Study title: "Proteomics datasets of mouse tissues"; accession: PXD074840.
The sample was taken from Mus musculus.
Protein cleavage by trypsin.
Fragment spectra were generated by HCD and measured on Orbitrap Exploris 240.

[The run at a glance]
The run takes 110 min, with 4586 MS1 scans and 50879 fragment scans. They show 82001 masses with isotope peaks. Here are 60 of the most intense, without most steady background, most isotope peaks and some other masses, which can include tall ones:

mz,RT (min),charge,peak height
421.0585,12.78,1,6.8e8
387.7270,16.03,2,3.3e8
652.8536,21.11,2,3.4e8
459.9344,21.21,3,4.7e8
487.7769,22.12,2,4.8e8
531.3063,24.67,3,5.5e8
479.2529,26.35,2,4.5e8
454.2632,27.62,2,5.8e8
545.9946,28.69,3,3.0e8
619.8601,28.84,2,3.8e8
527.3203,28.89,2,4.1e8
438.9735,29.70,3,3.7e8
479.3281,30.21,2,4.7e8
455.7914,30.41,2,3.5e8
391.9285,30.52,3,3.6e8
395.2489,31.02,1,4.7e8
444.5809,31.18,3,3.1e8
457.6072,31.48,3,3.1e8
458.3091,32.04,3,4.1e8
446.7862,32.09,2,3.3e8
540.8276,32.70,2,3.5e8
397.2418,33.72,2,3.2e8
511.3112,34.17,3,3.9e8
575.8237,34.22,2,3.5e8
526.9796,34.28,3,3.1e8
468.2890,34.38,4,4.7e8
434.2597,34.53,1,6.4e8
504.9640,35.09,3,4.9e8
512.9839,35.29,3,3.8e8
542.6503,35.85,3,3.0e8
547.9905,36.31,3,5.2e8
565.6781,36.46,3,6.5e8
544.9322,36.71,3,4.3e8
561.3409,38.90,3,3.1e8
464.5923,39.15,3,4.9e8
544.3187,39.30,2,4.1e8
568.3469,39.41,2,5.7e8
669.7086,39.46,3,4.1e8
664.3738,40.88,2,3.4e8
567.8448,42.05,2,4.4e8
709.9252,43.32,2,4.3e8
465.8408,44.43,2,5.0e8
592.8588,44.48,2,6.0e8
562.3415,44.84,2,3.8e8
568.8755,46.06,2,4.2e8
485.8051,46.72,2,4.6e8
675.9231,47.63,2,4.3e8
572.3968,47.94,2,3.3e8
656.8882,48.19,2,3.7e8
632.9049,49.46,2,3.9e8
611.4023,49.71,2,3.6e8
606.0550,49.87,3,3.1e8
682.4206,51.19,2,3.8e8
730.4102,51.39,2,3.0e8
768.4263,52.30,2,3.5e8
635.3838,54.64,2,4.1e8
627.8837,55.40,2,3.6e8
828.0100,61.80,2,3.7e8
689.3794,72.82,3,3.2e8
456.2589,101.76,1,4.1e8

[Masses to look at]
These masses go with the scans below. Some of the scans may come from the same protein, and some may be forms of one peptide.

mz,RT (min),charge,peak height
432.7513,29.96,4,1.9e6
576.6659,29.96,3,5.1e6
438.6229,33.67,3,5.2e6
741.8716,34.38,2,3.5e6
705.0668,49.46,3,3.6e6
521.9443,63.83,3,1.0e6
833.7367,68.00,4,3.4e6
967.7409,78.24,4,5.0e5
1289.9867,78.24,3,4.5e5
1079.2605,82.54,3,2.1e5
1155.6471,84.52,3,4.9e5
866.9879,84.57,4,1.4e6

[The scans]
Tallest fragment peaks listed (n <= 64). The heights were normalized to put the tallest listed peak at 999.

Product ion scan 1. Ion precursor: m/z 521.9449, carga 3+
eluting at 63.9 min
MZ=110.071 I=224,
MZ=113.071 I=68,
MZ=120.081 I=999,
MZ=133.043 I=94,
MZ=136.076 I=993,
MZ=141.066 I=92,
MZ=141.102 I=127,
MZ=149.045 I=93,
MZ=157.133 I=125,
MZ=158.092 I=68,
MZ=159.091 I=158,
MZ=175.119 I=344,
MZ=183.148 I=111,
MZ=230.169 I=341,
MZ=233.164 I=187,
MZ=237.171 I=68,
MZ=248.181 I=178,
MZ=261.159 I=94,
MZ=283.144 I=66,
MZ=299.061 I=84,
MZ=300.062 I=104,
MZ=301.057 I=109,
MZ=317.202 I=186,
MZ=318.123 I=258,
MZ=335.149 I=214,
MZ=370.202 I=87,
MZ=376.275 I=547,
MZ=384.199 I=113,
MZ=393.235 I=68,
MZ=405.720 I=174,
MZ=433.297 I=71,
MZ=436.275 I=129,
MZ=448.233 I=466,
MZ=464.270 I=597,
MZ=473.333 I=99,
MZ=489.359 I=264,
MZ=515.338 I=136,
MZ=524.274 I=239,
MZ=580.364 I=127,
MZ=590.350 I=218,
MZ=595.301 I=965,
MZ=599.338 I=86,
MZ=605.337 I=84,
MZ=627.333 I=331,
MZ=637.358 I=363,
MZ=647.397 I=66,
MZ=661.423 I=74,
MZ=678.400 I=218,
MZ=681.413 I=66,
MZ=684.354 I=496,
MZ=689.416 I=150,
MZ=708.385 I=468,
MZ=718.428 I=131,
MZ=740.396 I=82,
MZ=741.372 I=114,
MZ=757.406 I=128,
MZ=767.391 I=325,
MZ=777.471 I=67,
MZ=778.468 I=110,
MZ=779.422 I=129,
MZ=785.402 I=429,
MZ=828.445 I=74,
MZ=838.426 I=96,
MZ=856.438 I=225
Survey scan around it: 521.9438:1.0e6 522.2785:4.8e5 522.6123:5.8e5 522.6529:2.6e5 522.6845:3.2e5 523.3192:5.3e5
Labelled peaks: 175.119 y_1+ +R | 335.149 y_2+ +C[Carbamidomethyl] | 448.233 y_3+ +L | 595.301 y_4+ +F | 708.385 y_5+ +L | 779.422 y_6+ +A | 317.202 b_1+ +[TMT6plex]-S | 464.270 b_2+ +F | 627.333 b_3+ +Y | 684.354 b_4+ +G | 785.402 b_5+ +T | 856.438 b_6+ +A | 158.092 y_1-NH3+ | 318.123 y_2-NH3+ | 767.391 b_5-H2O+ | 838.426 b_6-H2O+ | 436.275 a_2+ | 599.338 a_3+ | 757.406 a_5+ | 828.445 a_6+ | 233.164 int(LF-CO) | 261.159 int(LF) | 120.081 imm(F) | 133.043 imm(C(cam)) | 136.076 imm(Y) | 230.169 intact tag
Putative peptide: [TMT6plex]-SFYGTALFLC[Carbamidomethyl]R
Probability: 99%
Source protein: Fatty acid synthase (Fasn, P19096)
Likely co-fragmented peptide: [TMT6plex]-FVNVVPTFGK[TMT6plex], charge 3, m/z 522.65; its peaks: 376.275 y_1+ | 433.297 y_2+ | 580.364 y_3+ | 590.350 b_3+ | 681.413 y_4+ | 689.416 b_4+ | 778.468 y_5+

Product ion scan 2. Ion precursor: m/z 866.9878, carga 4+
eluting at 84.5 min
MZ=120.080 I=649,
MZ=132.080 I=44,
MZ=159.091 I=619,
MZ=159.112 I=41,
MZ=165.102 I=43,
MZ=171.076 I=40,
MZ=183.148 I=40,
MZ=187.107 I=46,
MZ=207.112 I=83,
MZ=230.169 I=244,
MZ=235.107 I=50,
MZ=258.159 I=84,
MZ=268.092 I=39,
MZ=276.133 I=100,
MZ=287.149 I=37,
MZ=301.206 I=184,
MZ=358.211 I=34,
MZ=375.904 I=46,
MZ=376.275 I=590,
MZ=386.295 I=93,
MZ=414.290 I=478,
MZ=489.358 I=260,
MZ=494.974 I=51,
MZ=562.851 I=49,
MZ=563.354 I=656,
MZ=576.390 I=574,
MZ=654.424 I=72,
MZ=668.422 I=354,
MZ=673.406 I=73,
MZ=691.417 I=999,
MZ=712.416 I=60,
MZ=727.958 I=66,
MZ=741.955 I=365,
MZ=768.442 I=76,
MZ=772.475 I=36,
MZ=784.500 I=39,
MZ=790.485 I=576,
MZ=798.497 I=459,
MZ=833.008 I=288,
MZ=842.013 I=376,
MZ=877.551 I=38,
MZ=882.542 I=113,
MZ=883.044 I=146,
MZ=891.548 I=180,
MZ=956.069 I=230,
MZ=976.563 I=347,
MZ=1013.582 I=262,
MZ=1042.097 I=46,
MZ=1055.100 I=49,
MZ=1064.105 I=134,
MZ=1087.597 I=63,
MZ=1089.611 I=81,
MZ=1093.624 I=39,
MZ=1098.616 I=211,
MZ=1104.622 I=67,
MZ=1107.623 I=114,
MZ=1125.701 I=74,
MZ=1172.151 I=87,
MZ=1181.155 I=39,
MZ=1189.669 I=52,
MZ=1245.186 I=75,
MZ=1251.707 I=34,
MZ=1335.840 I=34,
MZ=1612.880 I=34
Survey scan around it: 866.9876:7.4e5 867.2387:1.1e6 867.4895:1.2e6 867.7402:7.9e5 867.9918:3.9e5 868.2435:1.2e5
Labelled peaks: 376.275 y_1+ +K[TMT6plex] | 489.358 y_2+ +L | 576.390 y_3+ +S | 691.417 y_4+ +D | 790.485 y_5+ +V | 976.563 y_6+ +W | 1104.622 y_7+ +Q | 301.206 b_1+ +[TMT6plex]-A | 414.290 b_2+ +I | 768.442 b_5+ +PQE | 1125.701 b_6+ +K[TMT6plex] | 563.354 b_6++ | 1335.840 b_8+ +PI | 668.422 b_8++ | 741.955 b_9++ +F | 798.497 b_10++ +L | 842.013 b_11++ +S | 891.548 b_12++ +V | 956.069 b_13++ +E | 1013.582 b_14++ +D | 1064.105 b_15++ +T | 1107.623 b_16++ +S | 1181.155 b_17++ +F | 1245.186 b_18++ +Q | 673.406 y_4-H2O+ | 772.475 y_5-H2O+ | 1087.597 y_7-NH3+ | 833.008 b_11-H2O++ | 882.542 b_12-H2O++ | 1055.100 b_15-H2O++ | 1098.616 b_16-H2O++ | 1172.151 b_17-H2O++ | 386.295 a_2+ | 159.112 int(SV-CO) | 187.107 int(SV) | 207.112 int(SF-CO) | 235.107 int(SF) | 276.133 int(FQ) | 358.211 int(PIF) | 712.416 int(PQEK[TMT6plex]) | 120.080 imm(F) | 159.091 imm(W) | 230.169 intact tag | 883.044 b_12-H2O++ M+1
Putative peptide: [TMT6plex]-AIPQEK[TMT6plex]PIFLSVEDTSFQWVDSLK[TMT6plex]
Probability: 99%
Source protein: Fatty acid synthase (Fasn, P19096)

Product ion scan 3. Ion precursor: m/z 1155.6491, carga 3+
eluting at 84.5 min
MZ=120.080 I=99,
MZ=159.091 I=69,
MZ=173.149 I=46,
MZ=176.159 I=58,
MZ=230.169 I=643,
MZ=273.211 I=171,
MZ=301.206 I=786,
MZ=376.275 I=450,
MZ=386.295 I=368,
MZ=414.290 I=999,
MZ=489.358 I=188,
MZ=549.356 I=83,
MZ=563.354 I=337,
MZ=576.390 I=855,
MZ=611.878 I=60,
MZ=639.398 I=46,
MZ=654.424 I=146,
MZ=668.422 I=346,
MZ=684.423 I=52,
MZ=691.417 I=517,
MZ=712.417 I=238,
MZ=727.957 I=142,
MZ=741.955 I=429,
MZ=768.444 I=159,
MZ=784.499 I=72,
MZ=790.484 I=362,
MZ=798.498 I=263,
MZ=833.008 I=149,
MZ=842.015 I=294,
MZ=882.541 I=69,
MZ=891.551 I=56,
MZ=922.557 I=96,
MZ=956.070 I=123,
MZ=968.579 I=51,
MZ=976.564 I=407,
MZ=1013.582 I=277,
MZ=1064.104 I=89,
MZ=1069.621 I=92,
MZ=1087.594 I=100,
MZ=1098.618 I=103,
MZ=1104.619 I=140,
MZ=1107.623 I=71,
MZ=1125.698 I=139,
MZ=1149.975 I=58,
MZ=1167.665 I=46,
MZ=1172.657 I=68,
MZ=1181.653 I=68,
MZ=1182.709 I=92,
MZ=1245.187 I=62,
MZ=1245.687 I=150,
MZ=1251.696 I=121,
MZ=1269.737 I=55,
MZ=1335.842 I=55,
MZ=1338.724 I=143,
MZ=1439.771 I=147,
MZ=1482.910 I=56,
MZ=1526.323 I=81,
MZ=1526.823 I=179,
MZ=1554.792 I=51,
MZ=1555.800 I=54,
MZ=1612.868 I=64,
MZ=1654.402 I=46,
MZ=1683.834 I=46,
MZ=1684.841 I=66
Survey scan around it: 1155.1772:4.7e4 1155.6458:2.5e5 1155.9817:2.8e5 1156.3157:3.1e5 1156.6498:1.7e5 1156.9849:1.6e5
Same neutral mass as scan 2, at another charge and at about the same time. Shared peaks include scan 2's b_18++, y_1+, y_2+, y_3+, y_4+, y_5+, y_6+ and y_7+.
Labelled peaks: 376.275 y_1+ +K[TMT6plex] | 489.358 y_2+ +L | 576.390 y_3+ +S | 691.417 y_4+ +D | 790.484 y_5+ +V | 976.564 y_6+ +W | 1104.619 y_7+ +Q | 1251.696 y_8+ +F | 1338.724 y_9+ +S | 1439.771 y_10+ +T | 1554.792 y_11+ +D | 1683.834 y_12+ +E | 1526.323 y_22++ | 301.206 b_1+ +[TMT6plex]-A | 414.290 b_2+ +I | 639.398 b_4+ +PQ | 768.444 b_5+ +E | 1125.698 b_6+ +K[TMT6plex] | 563.354 b_6++ | 611.878 b_7++ +P | 1335.842 b_8+ +I | 668.422 b_8++ | 1482.910 b_9+ +F | 741.955 b_9++ | 798.498 b_10++ +L | 842.015 b_11++ +S | 891.551 b_12++ +V | 956.070 b_13++ +E | 1013.582 b_14++ +D | 1064.104 b_15++ +T | 1107.623 b_16++ +S | 1245.187 b_18++ +FQ | 1087.594 y_7-NH3+ | 833.008 b_11-H2O++ | 882.541 b_12-H2O++ | 1098.618 b_16-H2O++ | 273.211 a_1+ | 386.295 a_2+ | 1149.975 parent-NH3+++ | 712.417 int(PQEK[TMT6plex]) | 922.557 int(PQEK[TMT6plex]PI) | 120.080 imm(F) | 159.091 imm(W) | 230.169 intact tag | 1245.687 b_18++ M+1 | 1526.823 y_22++ M+1 | 1555.800 y_11+ M+1 | 1684.841 y_12+ M+1
Putative peptide: [TMT6plex]-AIPQEK[TMT6plex]PIFLSVEDTSFQWVDSLK[TMT6plex]
Probability: 99%
Source protein: Fatty acid synthase (Fasn, P19096)

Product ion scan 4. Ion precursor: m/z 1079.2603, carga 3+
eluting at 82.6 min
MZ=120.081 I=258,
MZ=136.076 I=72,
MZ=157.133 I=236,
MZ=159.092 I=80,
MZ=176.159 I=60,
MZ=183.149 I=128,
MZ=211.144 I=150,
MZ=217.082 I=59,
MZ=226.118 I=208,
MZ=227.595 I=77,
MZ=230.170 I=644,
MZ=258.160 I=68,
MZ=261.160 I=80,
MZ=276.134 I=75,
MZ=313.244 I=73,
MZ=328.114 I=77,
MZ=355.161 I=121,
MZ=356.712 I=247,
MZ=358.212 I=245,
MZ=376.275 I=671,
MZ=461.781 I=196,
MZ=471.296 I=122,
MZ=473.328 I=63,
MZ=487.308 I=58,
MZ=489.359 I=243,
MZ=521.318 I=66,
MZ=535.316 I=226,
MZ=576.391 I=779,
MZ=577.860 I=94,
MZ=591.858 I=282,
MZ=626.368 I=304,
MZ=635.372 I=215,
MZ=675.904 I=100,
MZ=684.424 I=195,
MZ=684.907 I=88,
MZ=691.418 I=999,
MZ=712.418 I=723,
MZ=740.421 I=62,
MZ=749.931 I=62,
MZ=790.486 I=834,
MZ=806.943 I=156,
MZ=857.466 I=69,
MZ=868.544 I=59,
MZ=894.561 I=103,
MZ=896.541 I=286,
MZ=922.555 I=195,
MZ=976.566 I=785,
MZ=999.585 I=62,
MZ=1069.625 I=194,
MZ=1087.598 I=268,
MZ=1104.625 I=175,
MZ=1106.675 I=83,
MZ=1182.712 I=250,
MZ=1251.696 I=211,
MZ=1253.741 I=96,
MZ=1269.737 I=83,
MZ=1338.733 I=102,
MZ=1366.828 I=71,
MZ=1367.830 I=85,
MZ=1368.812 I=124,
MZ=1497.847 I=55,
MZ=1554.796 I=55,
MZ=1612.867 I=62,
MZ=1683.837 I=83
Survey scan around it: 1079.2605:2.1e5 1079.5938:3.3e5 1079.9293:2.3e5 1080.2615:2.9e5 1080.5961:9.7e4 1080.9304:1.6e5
Compared with scan 2, this peptide measures about 229.16 Da lighter. The peaks in common include scan 2's y_1+, y_2+, y_3+, y_4+, y_5+, y_6+ and y_7+. Moved by the same mass: scan 2's b_6+ to 896.541, b_8+ to 1106.675.
Labelled peaks: 376.275 y_1+ +K[TMT6plex] | 489.359 y_2+ +L | 576.391 y_3+ +S | 691.418 y_4+ +D | 790.486 y_5+ +V | 976.566 y_6+ +W | 1104.625 y_7+ +Q | 1251.696 y_8+ +F | 1338.733 y_9+ +S | 1554.796 y_11+ +DT | 1683.837 y_12+ +E | 896.541 b_6+ | 1106.675 b_8+ +PI | 1253.741 b_9+ +F | 1366.828 b_10+ +L | 1087.598 y_7-NH3+ | 157.133 a_2+ | 868.544 a_6+ | 183.149 int(IP-CO) | 211.144 int(IP) | 217.082 int(DT) | 226.118 int(PQ) | 261.160 int(IF) | 276.134 int(FQ) | 355.161 int(PQE) | 358.212 int(PIF) | 471.296 int(PIFL) | 487.308 int(EK[TMT6plex]) | 712.418 int(PQEK[TMT6plex]) | 922.555 int(PQEK[TMT6plex]PI) | 120.081 imm(F) | 159.092 imm(W) | 230.170 intact tag | 1367.830 b_10+ M+1
Putative peptide: AIPQEK[TMT6plex]PIFLSVEDTSFQWVDSLK[TMT6plex]
Probability: 99%
Source protein: Fatty acid synthase (Fasn, P19096)

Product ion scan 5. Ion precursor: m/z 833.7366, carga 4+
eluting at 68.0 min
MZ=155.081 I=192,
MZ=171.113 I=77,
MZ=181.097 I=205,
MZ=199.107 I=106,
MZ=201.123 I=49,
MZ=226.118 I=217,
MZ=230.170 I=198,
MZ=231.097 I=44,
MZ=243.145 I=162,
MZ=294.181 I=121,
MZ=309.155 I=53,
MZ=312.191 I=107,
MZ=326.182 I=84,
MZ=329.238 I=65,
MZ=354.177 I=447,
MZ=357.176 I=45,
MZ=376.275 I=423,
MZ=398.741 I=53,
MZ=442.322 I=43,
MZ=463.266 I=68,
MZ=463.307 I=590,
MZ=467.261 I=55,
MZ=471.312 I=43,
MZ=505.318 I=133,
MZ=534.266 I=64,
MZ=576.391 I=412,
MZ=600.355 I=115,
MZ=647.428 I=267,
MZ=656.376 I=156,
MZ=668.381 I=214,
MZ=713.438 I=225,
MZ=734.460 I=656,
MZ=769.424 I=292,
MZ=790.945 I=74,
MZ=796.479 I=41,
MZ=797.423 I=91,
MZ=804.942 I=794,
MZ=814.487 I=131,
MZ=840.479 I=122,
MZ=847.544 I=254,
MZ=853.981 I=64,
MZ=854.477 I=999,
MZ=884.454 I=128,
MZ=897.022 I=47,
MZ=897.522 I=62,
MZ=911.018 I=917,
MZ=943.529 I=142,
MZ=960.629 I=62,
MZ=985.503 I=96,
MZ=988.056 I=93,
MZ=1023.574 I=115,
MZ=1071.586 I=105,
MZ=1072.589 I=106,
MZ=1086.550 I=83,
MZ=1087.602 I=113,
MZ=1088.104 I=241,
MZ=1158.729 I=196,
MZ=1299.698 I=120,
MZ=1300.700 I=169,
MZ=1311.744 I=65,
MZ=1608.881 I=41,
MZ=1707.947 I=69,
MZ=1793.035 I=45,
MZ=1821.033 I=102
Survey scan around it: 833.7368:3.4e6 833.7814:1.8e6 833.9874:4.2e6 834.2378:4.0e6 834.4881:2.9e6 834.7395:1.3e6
Labelled peaks: 376.275 y_1+ +K[TMT6plex] | 463.307 y_2+ +S | 576.391 y_3+ +I | 647.428 y_4+ +A | 734.460 y_5+ +S | 847.544 y_6+ +I | 960.629 y_7+ +L | 1158.729 y_9+ +PT | 329.238 b_1+ +[TMT6plex]-V | 442.322 b_2+ +L | 1311.744 b_9+ | 656.376 b_9++ | 769.424 b_11++ +PE | 1608.881 b_12+ +A | 804.942 b_12++ | 1707.947 b_13+ +V | 854.477 b_13++ | 1821.033 b_14+ +L | 911.018 b_14++ | 988.056 b_16++ +PG | 1023.574 b_17++ +A | 1087.602 b_18++ +Q | 1793.035 a_14+ | 155.081 int(PG) | 171.113 int(AV) | 181.097 int(PT-H2O) | 199.107 int(PT) | 201.123 int(IS) | 226.118 int(QP) | 294.181 int(PTL-H2O) | 312.191 int(PTL) | 354.177 int(PGAQ) | 230.170 intact tag | 1088.104 b_18++ M+1
Putative peptide: [TMT6plex]-VLVQVREEEPEAVLPGAQPTLISAISK[TMT6plex]
Probability: 99%
Source protein: Fatty acid synthase (Fasn, P19096)
Likely co-fragmented peptide: [TMT6plex]-IQEITEQLDITTSEYEK[TMT6plex], charge 3, m/z 833.45; its peaks: 471.312 b_2+ | 505.318 y_2+ | 600.355 b_3+ | 668.381 y_3+ | 713.438 b_4+ | 797.423 y_4+ | 814.487 b_5+ | 884.454 y_5+ | 943.529 b_6+ | 985.503 y_6+ | 1071.586 b_7+ | 1086.550 y_7+ | 1299.698 b_9+

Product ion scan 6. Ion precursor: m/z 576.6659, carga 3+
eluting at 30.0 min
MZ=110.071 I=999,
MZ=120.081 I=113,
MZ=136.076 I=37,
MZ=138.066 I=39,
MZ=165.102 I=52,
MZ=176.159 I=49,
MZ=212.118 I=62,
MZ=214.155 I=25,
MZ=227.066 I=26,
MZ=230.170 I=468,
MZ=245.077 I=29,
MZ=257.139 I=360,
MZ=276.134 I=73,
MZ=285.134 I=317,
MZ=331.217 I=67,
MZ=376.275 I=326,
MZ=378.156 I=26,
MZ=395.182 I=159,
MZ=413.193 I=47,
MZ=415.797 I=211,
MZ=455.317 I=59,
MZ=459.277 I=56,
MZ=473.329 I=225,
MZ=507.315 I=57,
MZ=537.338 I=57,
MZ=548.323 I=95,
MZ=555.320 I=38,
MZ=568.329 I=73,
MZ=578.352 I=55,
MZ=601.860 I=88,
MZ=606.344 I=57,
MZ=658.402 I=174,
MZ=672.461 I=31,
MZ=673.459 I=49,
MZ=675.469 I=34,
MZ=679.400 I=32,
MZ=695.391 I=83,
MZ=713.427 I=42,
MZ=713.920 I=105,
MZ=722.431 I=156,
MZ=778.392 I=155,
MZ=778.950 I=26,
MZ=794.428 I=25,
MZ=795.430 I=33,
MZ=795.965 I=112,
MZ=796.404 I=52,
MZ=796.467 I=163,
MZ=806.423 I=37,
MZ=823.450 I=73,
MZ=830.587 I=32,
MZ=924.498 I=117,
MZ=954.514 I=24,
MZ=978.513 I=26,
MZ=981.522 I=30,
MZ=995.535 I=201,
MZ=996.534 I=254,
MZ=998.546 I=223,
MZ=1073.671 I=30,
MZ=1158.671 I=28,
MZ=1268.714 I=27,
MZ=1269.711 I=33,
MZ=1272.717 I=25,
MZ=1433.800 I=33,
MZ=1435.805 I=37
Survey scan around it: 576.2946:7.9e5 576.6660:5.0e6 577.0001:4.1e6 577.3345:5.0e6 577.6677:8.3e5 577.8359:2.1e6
Labelled peaks: 376.275 y_1+ +K[TMT6plex] | 473.329 y_2+ +P | 830.587 y_3+ +K[TMT6plex] | 415.797 y_3++ | 1073.671 y_5+ +QD | 537.338 y_5++ | 601.860 y_6++ +E | 658.402 y_7++ +L | 722.431 y_8++ +Q | 795.965 y_9++ +F | 285.134 b_2+ +HF | 413.193 b_3+ +Q | 455.317 y_2-H2O+ | 713.427 y_8-H2O++ | 713.920 y_8-NH3++ | 395.182 b_3-H2O+ | 257.139 a_2+ | 276.134 int(FQ) | 110.071 imm(H) | 120.081 imm(F) | 230.170 intact tag | 796.467 y_9++ M+1
Putative peptide: HFQLEQDK[TMT6plex]PK[TMT6plex]
Probability: 99%
Source protein: Fatty acid synthase (Fasn, P19096)

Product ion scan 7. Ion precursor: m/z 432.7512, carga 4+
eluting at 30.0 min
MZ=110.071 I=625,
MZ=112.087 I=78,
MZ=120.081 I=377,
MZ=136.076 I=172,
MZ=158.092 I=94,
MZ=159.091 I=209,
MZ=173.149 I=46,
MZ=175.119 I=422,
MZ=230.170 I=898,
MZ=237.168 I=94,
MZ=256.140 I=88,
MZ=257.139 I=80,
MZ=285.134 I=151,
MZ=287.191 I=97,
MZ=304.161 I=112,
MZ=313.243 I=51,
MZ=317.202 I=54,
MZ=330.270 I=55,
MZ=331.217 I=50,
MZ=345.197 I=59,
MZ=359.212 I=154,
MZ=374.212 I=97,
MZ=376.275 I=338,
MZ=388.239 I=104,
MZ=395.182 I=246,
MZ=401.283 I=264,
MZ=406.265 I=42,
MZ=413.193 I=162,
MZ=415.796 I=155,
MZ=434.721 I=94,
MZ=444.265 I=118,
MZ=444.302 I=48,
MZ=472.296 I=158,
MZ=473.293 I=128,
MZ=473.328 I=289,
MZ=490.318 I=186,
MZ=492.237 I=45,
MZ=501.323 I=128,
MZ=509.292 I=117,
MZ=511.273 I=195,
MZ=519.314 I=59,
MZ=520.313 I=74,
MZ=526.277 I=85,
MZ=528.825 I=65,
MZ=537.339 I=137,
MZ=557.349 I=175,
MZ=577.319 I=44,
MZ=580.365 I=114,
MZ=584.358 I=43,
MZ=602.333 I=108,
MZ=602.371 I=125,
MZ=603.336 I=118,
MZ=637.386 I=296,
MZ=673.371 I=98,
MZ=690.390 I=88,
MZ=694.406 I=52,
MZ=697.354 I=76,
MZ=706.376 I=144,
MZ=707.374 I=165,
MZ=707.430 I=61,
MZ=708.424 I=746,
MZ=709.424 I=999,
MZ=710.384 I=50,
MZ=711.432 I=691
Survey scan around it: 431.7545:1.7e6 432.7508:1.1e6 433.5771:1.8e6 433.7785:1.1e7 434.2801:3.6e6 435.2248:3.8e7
Same neutral mass as scan 6, at another charge and at about the same time. Shared peaks include that scan's b_2+, b_3+, y_1+, y_2+, y_3++ and y_5++.
Labelled peaks: 376.275 y_1+ +K[TMT6plex] | 473.328 y_2+ +P | 237.168 y_2++ | 415.796 y_3++ +K[TMT6plex] | 537.339 y_5++ +QD | 285.134 b_2+ +HF | 413.193 b_3+ +Q | 526.277 b_4+ +L | 528.825 y_5-NH3++ | 395.182 b_3-H2O+ | 257.139 a_2+ | 110.071 imm(H) | 120.081 imm(F) | 230.170 intact tag
Putative peptide: HFQLEQDK[TMT6plex]PK[TMT6plex]
Probability: 99%
Source protein: Fatty acid synthase (Fasn, P19096)

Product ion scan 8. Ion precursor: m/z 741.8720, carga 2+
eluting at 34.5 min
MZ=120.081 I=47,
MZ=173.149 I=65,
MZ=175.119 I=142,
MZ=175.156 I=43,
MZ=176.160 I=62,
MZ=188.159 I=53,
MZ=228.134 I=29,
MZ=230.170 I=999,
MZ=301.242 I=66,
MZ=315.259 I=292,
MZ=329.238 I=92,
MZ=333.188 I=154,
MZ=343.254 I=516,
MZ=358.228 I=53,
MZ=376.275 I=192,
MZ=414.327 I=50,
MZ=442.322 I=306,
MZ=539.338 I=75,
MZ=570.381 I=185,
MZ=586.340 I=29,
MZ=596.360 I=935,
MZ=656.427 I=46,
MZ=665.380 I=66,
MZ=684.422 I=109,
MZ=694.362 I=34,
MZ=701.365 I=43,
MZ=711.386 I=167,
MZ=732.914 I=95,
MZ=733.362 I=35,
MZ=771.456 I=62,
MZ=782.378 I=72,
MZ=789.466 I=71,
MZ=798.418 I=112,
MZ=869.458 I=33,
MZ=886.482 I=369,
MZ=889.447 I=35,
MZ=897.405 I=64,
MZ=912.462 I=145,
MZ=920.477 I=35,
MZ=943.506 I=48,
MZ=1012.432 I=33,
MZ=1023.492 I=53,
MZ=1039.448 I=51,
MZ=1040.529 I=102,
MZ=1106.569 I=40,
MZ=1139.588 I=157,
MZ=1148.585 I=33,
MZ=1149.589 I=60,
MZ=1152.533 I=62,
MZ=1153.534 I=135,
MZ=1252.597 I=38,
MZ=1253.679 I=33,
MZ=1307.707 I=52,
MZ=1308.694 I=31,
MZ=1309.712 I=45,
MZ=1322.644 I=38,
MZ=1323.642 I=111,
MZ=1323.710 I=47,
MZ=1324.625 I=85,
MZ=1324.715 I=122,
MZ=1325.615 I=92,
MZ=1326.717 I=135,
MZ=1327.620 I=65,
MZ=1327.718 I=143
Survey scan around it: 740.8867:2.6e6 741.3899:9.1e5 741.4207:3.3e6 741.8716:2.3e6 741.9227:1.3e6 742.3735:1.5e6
Labelled peaks: 175.119 y_1+ +R | 782.378 y_7+ | 897.405 y_8+ +D | 1012.432 y_9+ +D | 358.228 b_1+ +[TMT6plex]-Q | 586.340 b_3+ +LD | 701.365 b_4+ +D | 889.447 b_6+ +TS | 733.362 parent-NH3++ | 120.081 imm(F) | 230.170 intact tag
Putative peptide: [TMT6plex]-QLDDTSFANSR
Probability: 80%
Source protein: Fatty acid synthase (Fasn, P19096), if the peptide is right

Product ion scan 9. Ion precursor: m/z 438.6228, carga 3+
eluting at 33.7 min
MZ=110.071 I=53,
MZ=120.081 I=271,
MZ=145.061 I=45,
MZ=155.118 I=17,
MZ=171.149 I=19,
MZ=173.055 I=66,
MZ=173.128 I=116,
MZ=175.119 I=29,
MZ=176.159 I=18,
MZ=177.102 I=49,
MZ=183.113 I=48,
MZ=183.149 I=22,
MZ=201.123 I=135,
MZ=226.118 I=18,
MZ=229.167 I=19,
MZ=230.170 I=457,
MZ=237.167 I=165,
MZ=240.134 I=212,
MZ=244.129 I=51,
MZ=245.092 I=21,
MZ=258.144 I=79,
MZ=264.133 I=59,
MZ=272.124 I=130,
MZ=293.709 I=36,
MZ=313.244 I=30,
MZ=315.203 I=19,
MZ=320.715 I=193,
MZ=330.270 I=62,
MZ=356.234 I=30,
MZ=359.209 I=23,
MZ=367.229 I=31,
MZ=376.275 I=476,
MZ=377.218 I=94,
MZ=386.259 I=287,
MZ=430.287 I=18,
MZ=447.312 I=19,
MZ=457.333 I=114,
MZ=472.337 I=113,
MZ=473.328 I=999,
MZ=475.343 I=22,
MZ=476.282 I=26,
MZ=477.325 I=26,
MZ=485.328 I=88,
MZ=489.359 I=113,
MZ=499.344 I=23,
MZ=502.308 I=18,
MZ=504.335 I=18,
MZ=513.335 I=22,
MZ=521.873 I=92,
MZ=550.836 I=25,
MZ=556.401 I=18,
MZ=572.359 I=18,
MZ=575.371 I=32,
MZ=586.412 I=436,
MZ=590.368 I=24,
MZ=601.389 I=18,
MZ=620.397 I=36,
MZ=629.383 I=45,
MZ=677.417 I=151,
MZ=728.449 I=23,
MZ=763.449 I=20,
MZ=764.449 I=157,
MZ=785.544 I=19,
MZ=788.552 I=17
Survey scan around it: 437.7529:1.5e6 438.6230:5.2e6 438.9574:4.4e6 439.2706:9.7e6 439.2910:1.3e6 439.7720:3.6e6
Labelled peaks: 376.275 y_1+ +K[TMT6plex] | 489.359 y_2+ +L | 586.412 y_3+ +P | 293.709 y_3++ | 472.337 y_4++ +K[TMT6plex] | 521.873 y_5++ +V | 173.055 b_2+ +DG | 272.124 b_3+ +V | 728.449 b_5+ +VK[TMT6plex] | 145.061 a_2+ | 244.129 a_3+ | 556.401 int(VVK[TMT6plex]) | 230.170 intact tag
Putative peptide: DGVVK[TMT6plex]PLK[TMT6plex]
Probability: 99%
Source protein: Fatty acid synthase (Fasn, P19096)

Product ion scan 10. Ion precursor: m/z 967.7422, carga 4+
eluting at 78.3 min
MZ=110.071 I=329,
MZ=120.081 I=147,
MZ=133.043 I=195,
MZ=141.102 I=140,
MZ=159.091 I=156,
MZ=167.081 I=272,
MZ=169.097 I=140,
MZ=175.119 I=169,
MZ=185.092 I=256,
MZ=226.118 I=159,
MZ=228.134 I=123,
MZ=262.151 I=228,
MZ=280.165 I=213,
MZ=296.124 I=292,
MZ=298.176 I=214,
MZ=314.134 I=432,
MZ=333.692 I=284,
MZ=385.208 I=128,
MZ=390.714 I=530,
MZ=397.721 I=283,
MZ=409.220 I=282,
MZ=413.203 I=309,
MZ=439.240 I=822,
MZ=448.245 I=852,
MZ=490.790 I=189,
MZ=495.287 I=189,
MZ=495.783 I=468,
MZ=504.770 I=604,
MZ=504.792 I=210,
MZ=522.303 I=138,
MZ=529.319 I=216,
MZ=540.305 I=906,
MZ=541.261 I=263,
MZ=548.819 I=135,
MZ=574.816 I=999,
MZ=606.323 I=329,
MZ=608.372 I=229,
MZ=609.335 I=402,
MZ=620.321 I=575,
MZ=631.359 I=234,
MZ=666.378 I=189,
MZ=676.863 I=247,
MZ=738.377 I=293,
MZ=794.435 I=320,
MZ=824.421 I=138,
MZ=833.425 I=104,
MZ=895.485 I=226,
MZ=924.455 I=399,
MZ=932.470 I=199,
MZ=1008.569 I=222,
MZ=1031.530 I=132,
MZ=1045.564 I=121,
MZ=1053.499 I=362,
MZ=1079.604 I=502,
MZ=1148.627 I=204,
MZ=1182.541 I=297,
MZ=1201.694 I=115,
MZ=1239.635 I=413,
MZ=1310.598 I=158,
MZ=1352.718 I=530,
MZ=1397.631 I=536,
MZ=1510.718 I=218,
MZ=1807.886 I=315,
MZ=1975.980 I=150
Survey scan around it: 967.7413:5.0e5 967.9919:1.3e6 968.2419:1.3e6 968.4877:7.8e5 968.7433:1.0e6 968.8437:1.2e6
Labelled peaks: 175.119 y_1+ +R | 262.151 y_2+ +S | 409.220 y_3+ +F | 522.303 y_4+ +L | 609.335 y_5+ +S | 738.377 y_6+ +E | 924.455 y_7+ +W | 1053.499 y_8+ +E | 1182.541 y_9+ +E | 1310.598 y_10+ +Q | 1397.631 y_11+ +S | 1510.718 y_12+ +L | 1807.886 y_15+ +PSL | 1975.980 y_17+ +PA | 495.287 b_3+ +[TMT6plex]-GHA | 608.372 b_4+ +L | 794.435 b_6+ +GE | 397.721 b_6++ | 895.485 b_7+ +T | 448.245 b_7++ | 1008.569 b_8+ +L | 504.792 b_8++ | 1079.604 b_9+ +A | 540.305 b_9++ | 1239.635 b_10+ +C[Carbamidomethyl] | 620.321 b_10++ | 1352.718 b_11+ +L | 676.863 b_11++ | 833.425 b_14++ +PSE | 439.240 b_7-H2O++ | 495.783 b_8-H2O++ | 824.421 b_14-H2O++ | 141.102 int(PA-CO) | 167.081 int(PS-H2O) | 169.097 int(PA) | 185.092 int(PS) | 226.118 int(QP) | 228.134 int(VQ) | 280.165 int(LPS-H2O) | 296.124 int(PSE-H2O) | 298.176 int(LPS) | 314.134 int(PSE) | 413.203 int(PSEV) | 541.261 int(PSEVQ) | 110.071 imm(H) | 120.081 imm(F) | 133.043 imm(C(cam)) | 159.091 imm(W)
Putative peptide: [TMT6plex]-GHALGETLAC[Carbamidomethyl]LPSEVQPAPSLLSQEEWESLFSR
Probability: 99%
Source protein: Fatty acid synthase (Fasn, P19096)

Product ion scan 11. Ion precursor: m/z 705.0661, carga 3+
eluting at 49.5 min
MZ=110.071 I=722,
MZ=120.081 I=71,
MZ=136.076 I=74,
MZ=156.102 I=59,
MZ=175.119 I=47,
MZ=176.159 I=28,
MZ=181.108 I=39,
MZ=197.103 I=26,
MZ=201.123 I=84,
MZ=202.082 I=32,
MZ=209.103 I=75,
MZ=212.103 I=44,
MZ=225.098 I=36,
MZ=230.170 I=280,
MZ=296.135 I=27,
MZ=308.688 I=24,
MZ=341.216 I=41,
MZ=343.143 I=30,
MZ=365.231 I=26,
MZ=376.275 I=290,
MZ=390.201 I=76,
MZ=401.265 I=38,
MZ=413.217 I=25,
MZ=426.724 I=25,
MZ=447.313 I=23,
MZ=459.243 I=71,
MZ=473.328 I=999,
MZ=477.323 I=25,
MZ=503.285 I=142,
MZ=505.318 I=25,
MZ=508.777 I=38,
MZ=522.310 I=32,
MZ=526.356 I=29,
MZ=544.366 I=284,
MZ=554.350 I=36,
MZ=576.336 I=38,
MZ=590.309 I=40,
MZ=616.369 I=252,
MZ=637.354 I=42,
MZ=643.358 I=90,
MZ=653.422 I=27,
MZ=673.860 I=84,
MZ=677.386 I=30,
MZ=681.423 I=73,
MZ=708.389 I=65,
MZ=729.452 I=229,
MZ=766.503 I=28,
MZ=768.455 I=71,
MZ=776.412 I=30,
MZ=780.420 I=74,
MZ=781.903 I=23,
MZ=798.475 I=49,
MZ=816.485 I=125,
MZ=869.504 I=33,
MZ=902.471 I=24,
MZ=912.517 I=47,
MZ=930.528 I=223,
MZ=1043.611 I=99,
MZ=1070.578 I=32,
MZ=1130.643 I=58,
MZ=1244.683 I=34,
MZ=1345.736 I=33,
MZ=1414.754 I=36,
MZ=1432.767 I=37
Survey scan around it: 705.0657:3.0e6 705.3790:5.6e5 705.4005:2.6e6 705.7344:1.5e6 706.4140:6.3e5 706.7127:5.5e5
Labelled peaks: 376.275 y_1+ +K[TMT6plex] | 473.328 y_2+ +P | 544.366 y_3+ +A | 681.423 y_4+ +H | 341.216 y_4++ | 768.455 y_5+ +S | 869.504 y_6+ +T | 1070.578 y_8+ +SN | 390.201 b_1+ +[TMT6plex]-C[Carbamidomethyl] | 503.285 b_2+ +I | 616.369 b_3+ +L | 729.452 b_4+ +L | 816.485 b_5+ +S | 930.528 b_6+ +N | 1043.611 b_7+ +L | 1130.643 b_8+ +S | 1244.683 b_9+ +N | 1345.736 b_10+ +T | 1432.767 b_11+ +S | 526.356 y_3-H2O+ | 798.475 b_5-H2O+ | 912.517 b_6-H2O+ | 1414.754 b_11-H2O+ | 776.412 b_12-H2O++ | 181.108 int(HA-CO) | 197.103 int(SH-CO) | 201.123 int(LS) | 202.082 int(SN) | 209.103 int(HA) | 225.098 int(SH) | 296.135 int(SHA) | 110.071 imm(H) | 230.170 intact tag
Putative peptide: [TMT6plex]-C[Carbamidomethyl]ILLSNLSNTSHAPK[TMT6plex]
Probability: 99%
Source protein: Fatty acid synthase (Fasn, P19096)

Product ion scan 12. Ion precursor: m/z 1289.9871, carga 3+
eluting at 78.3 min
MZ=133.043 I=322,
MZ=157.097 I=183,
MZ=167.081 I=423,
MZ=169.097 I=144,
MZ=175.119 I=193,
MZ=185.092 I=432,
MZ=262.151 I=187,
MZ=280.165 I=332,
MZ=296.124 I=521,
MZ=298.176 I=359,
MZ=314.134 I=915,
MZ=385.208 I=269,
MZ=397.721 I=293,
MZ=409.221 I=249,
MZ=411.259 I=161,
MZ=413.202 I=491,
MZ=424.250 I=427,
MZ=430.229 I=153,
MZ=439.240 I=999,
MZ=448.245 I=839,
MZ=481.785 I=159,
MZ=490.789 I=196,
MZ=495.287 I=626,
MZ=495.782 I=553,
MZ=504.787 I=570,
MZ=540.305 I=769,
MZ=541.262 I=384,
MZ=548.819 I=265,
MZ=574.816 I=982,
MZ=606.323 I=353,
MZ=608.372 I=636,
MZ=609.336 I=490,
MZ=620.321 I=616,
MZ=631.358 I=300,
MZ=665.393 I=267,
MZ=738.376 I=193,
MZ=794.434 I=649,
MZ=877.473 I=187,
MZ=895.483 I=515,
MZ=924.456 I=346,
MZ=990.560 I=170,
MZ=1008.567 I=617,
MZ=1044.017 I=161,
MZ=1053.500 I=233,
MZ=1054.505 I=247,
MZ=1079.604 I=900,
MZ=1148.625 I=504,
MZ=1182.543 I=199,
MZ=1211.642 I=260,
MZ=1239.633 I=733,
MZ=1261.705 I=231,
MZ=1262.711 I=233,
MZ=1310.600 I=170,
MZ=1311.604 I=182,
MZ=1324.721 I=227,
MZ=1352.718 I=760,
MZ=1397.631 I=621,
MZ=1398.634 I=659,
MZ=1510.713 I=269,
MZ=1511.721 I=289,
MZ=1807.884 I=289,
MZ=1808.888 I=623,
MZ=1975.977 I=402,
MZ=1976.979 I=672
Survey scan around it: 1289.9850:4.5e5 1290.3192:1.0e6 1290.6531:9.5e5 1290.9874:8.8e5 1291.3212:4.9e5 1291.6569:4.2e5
The same neutral mass as scan 10, at another charge and at about the same time. The peaks in common include that scan's y_7+, y_8+, y_9+, y_10+, y_11+, y_12+, y_15+ and y_17+.
Labelled peaks: 175.119 y_1+ +R | 262.151 y_2+ +S | 409.221 y_3+ +F | 609.336 y_5+ +SL | 738.376 y_6+ +E | 924.456 y_7+ +W | 1053.500 y_8+ +E | 1182.543 y_9+ +E | 1310.600 y_10+ +Q | 1397.631 y_11+ +S | 1510.713 y_12+ +L | 1807.884 y_15+ +PSL | 1975.977 y_17+ +PA | 424.250 b_2+ +[TMT6plex]-GH | 495.287 b_3+ +A | 608.372 b_4+ +L | 665.393 b_5+ +G | 794.434 b_6+ +E | 397.721 b_6++ | 895.483 b_7+ +T | 448.245 b_7++ | 1008.567 b_8+ +L | 504.787 b_8++ | 1079.604 b_9+ +A | 540.305 b_9++ | 1239.633 b_10+ +C[Carbamidomethyl] | 620.321 b_10++ | 1352.718 b_11+ +L | 877.473 b_7-H2O+ | 439.240 b_7-H2O++ | 990.560 b_8-H2O+ | 495.782 b_8-H2O++ | 1211.642 a_10+ | 1324.721 a_11+ | 157.097 int(PS-CO) | 167.081 int(PS-H2O) | 169.097 int(PA) | 185.092 int(PS) | 280.165 int(LPS-H2O) | 296.124 int(PSE-H2O) | 298.176 int(LPS) | 314.134 int(PSE) | 411.259 int(PSLL) | 413.202 int(PSEV) | 541.262 int(PSEVQ) | 133.043 imm(C(cam)) | 1054.505 y_8+ M+1 | 1311.604 y_10+ M+1 | 1398.634 y_11+ M+1 | 1511.721 y_12+ M+1 | 1808.888 y_15+ M+1 | 1976.979 y_17+ M+1
Putative peptide: [TMT6plex]-GHALGETLAC[Carbamidomethyl]LPSEVQPAPSLLSQEEWESLFSR
Probability: 99%
Source protein: Fatty acid synthase (Fasn, P19096)

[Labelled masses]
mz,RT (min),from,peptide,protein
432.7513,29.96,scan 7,HFQLEQDK[TMT6plex]PK[TMT6plex],Fasn
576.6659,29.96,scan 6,HFQLEQDK[TMT6plex]PK[TMT6plex],Fasn
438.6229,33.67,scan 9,DGVVK[TMT6plex]PLK[TMT6plex],Fasn
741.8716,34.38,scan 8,[TMT6plex]-QLDDTSFANSR (uncertain),"Fasn, if the peptide is right"
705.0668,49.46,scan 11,[TMT6plex]-C[Carbamidomethyl]ILLSNLSNTSHAPK[TMT6plex],Fasn
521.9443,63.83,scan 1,[TMT6plex]-SFYGTALFLC[Carbamidomethyl]R,Fasn
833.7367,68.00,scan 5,[TMT6plex]-VLVQVREEEPEAVLPGAQPTLISAISK[TMT6plex],Fasn
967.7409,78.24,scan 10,[TMT6plex]-GHALGETLAC[Carbamidomethyl]LPSEVQPAPSLLSQEEWESLFSR,Fasn
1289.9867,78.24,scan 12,[TMT6plex]-GHALGETLAC[Carbamidomethyl]LPSEVQPAPSLLSQEEWESLFSR,Fasn
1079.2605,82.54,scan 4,AIPQEK[TMT6plex]PIFLSVEDTSFQWVDSLK[TMT6plex],Fasn
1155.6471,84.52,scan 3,[TMT6plex]-AIPQEK[TMT6plex]PIFLSVEDTSFQWVDSLK[TMT6plex],Fasn
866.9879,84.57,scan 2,[TMT6plex]-AIPQEK[TMT6plex]PIFLSVEDTSFQWVDSLK[TMT6plex],Fasn

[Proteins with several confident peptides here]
- Scans 1, 2, 3, 4, 5, 6, 7, 9, 10, 11 and 12: 7 peptides of Fatty acid synthase (Fasn, P19096). These scans cover residues 1345-1377, 1388-1398, 1400-1423, 1464-1478, 1509-1518, 1813-1820 and 1845-1871 of its 2504 residues. Scan 8 may belong here too.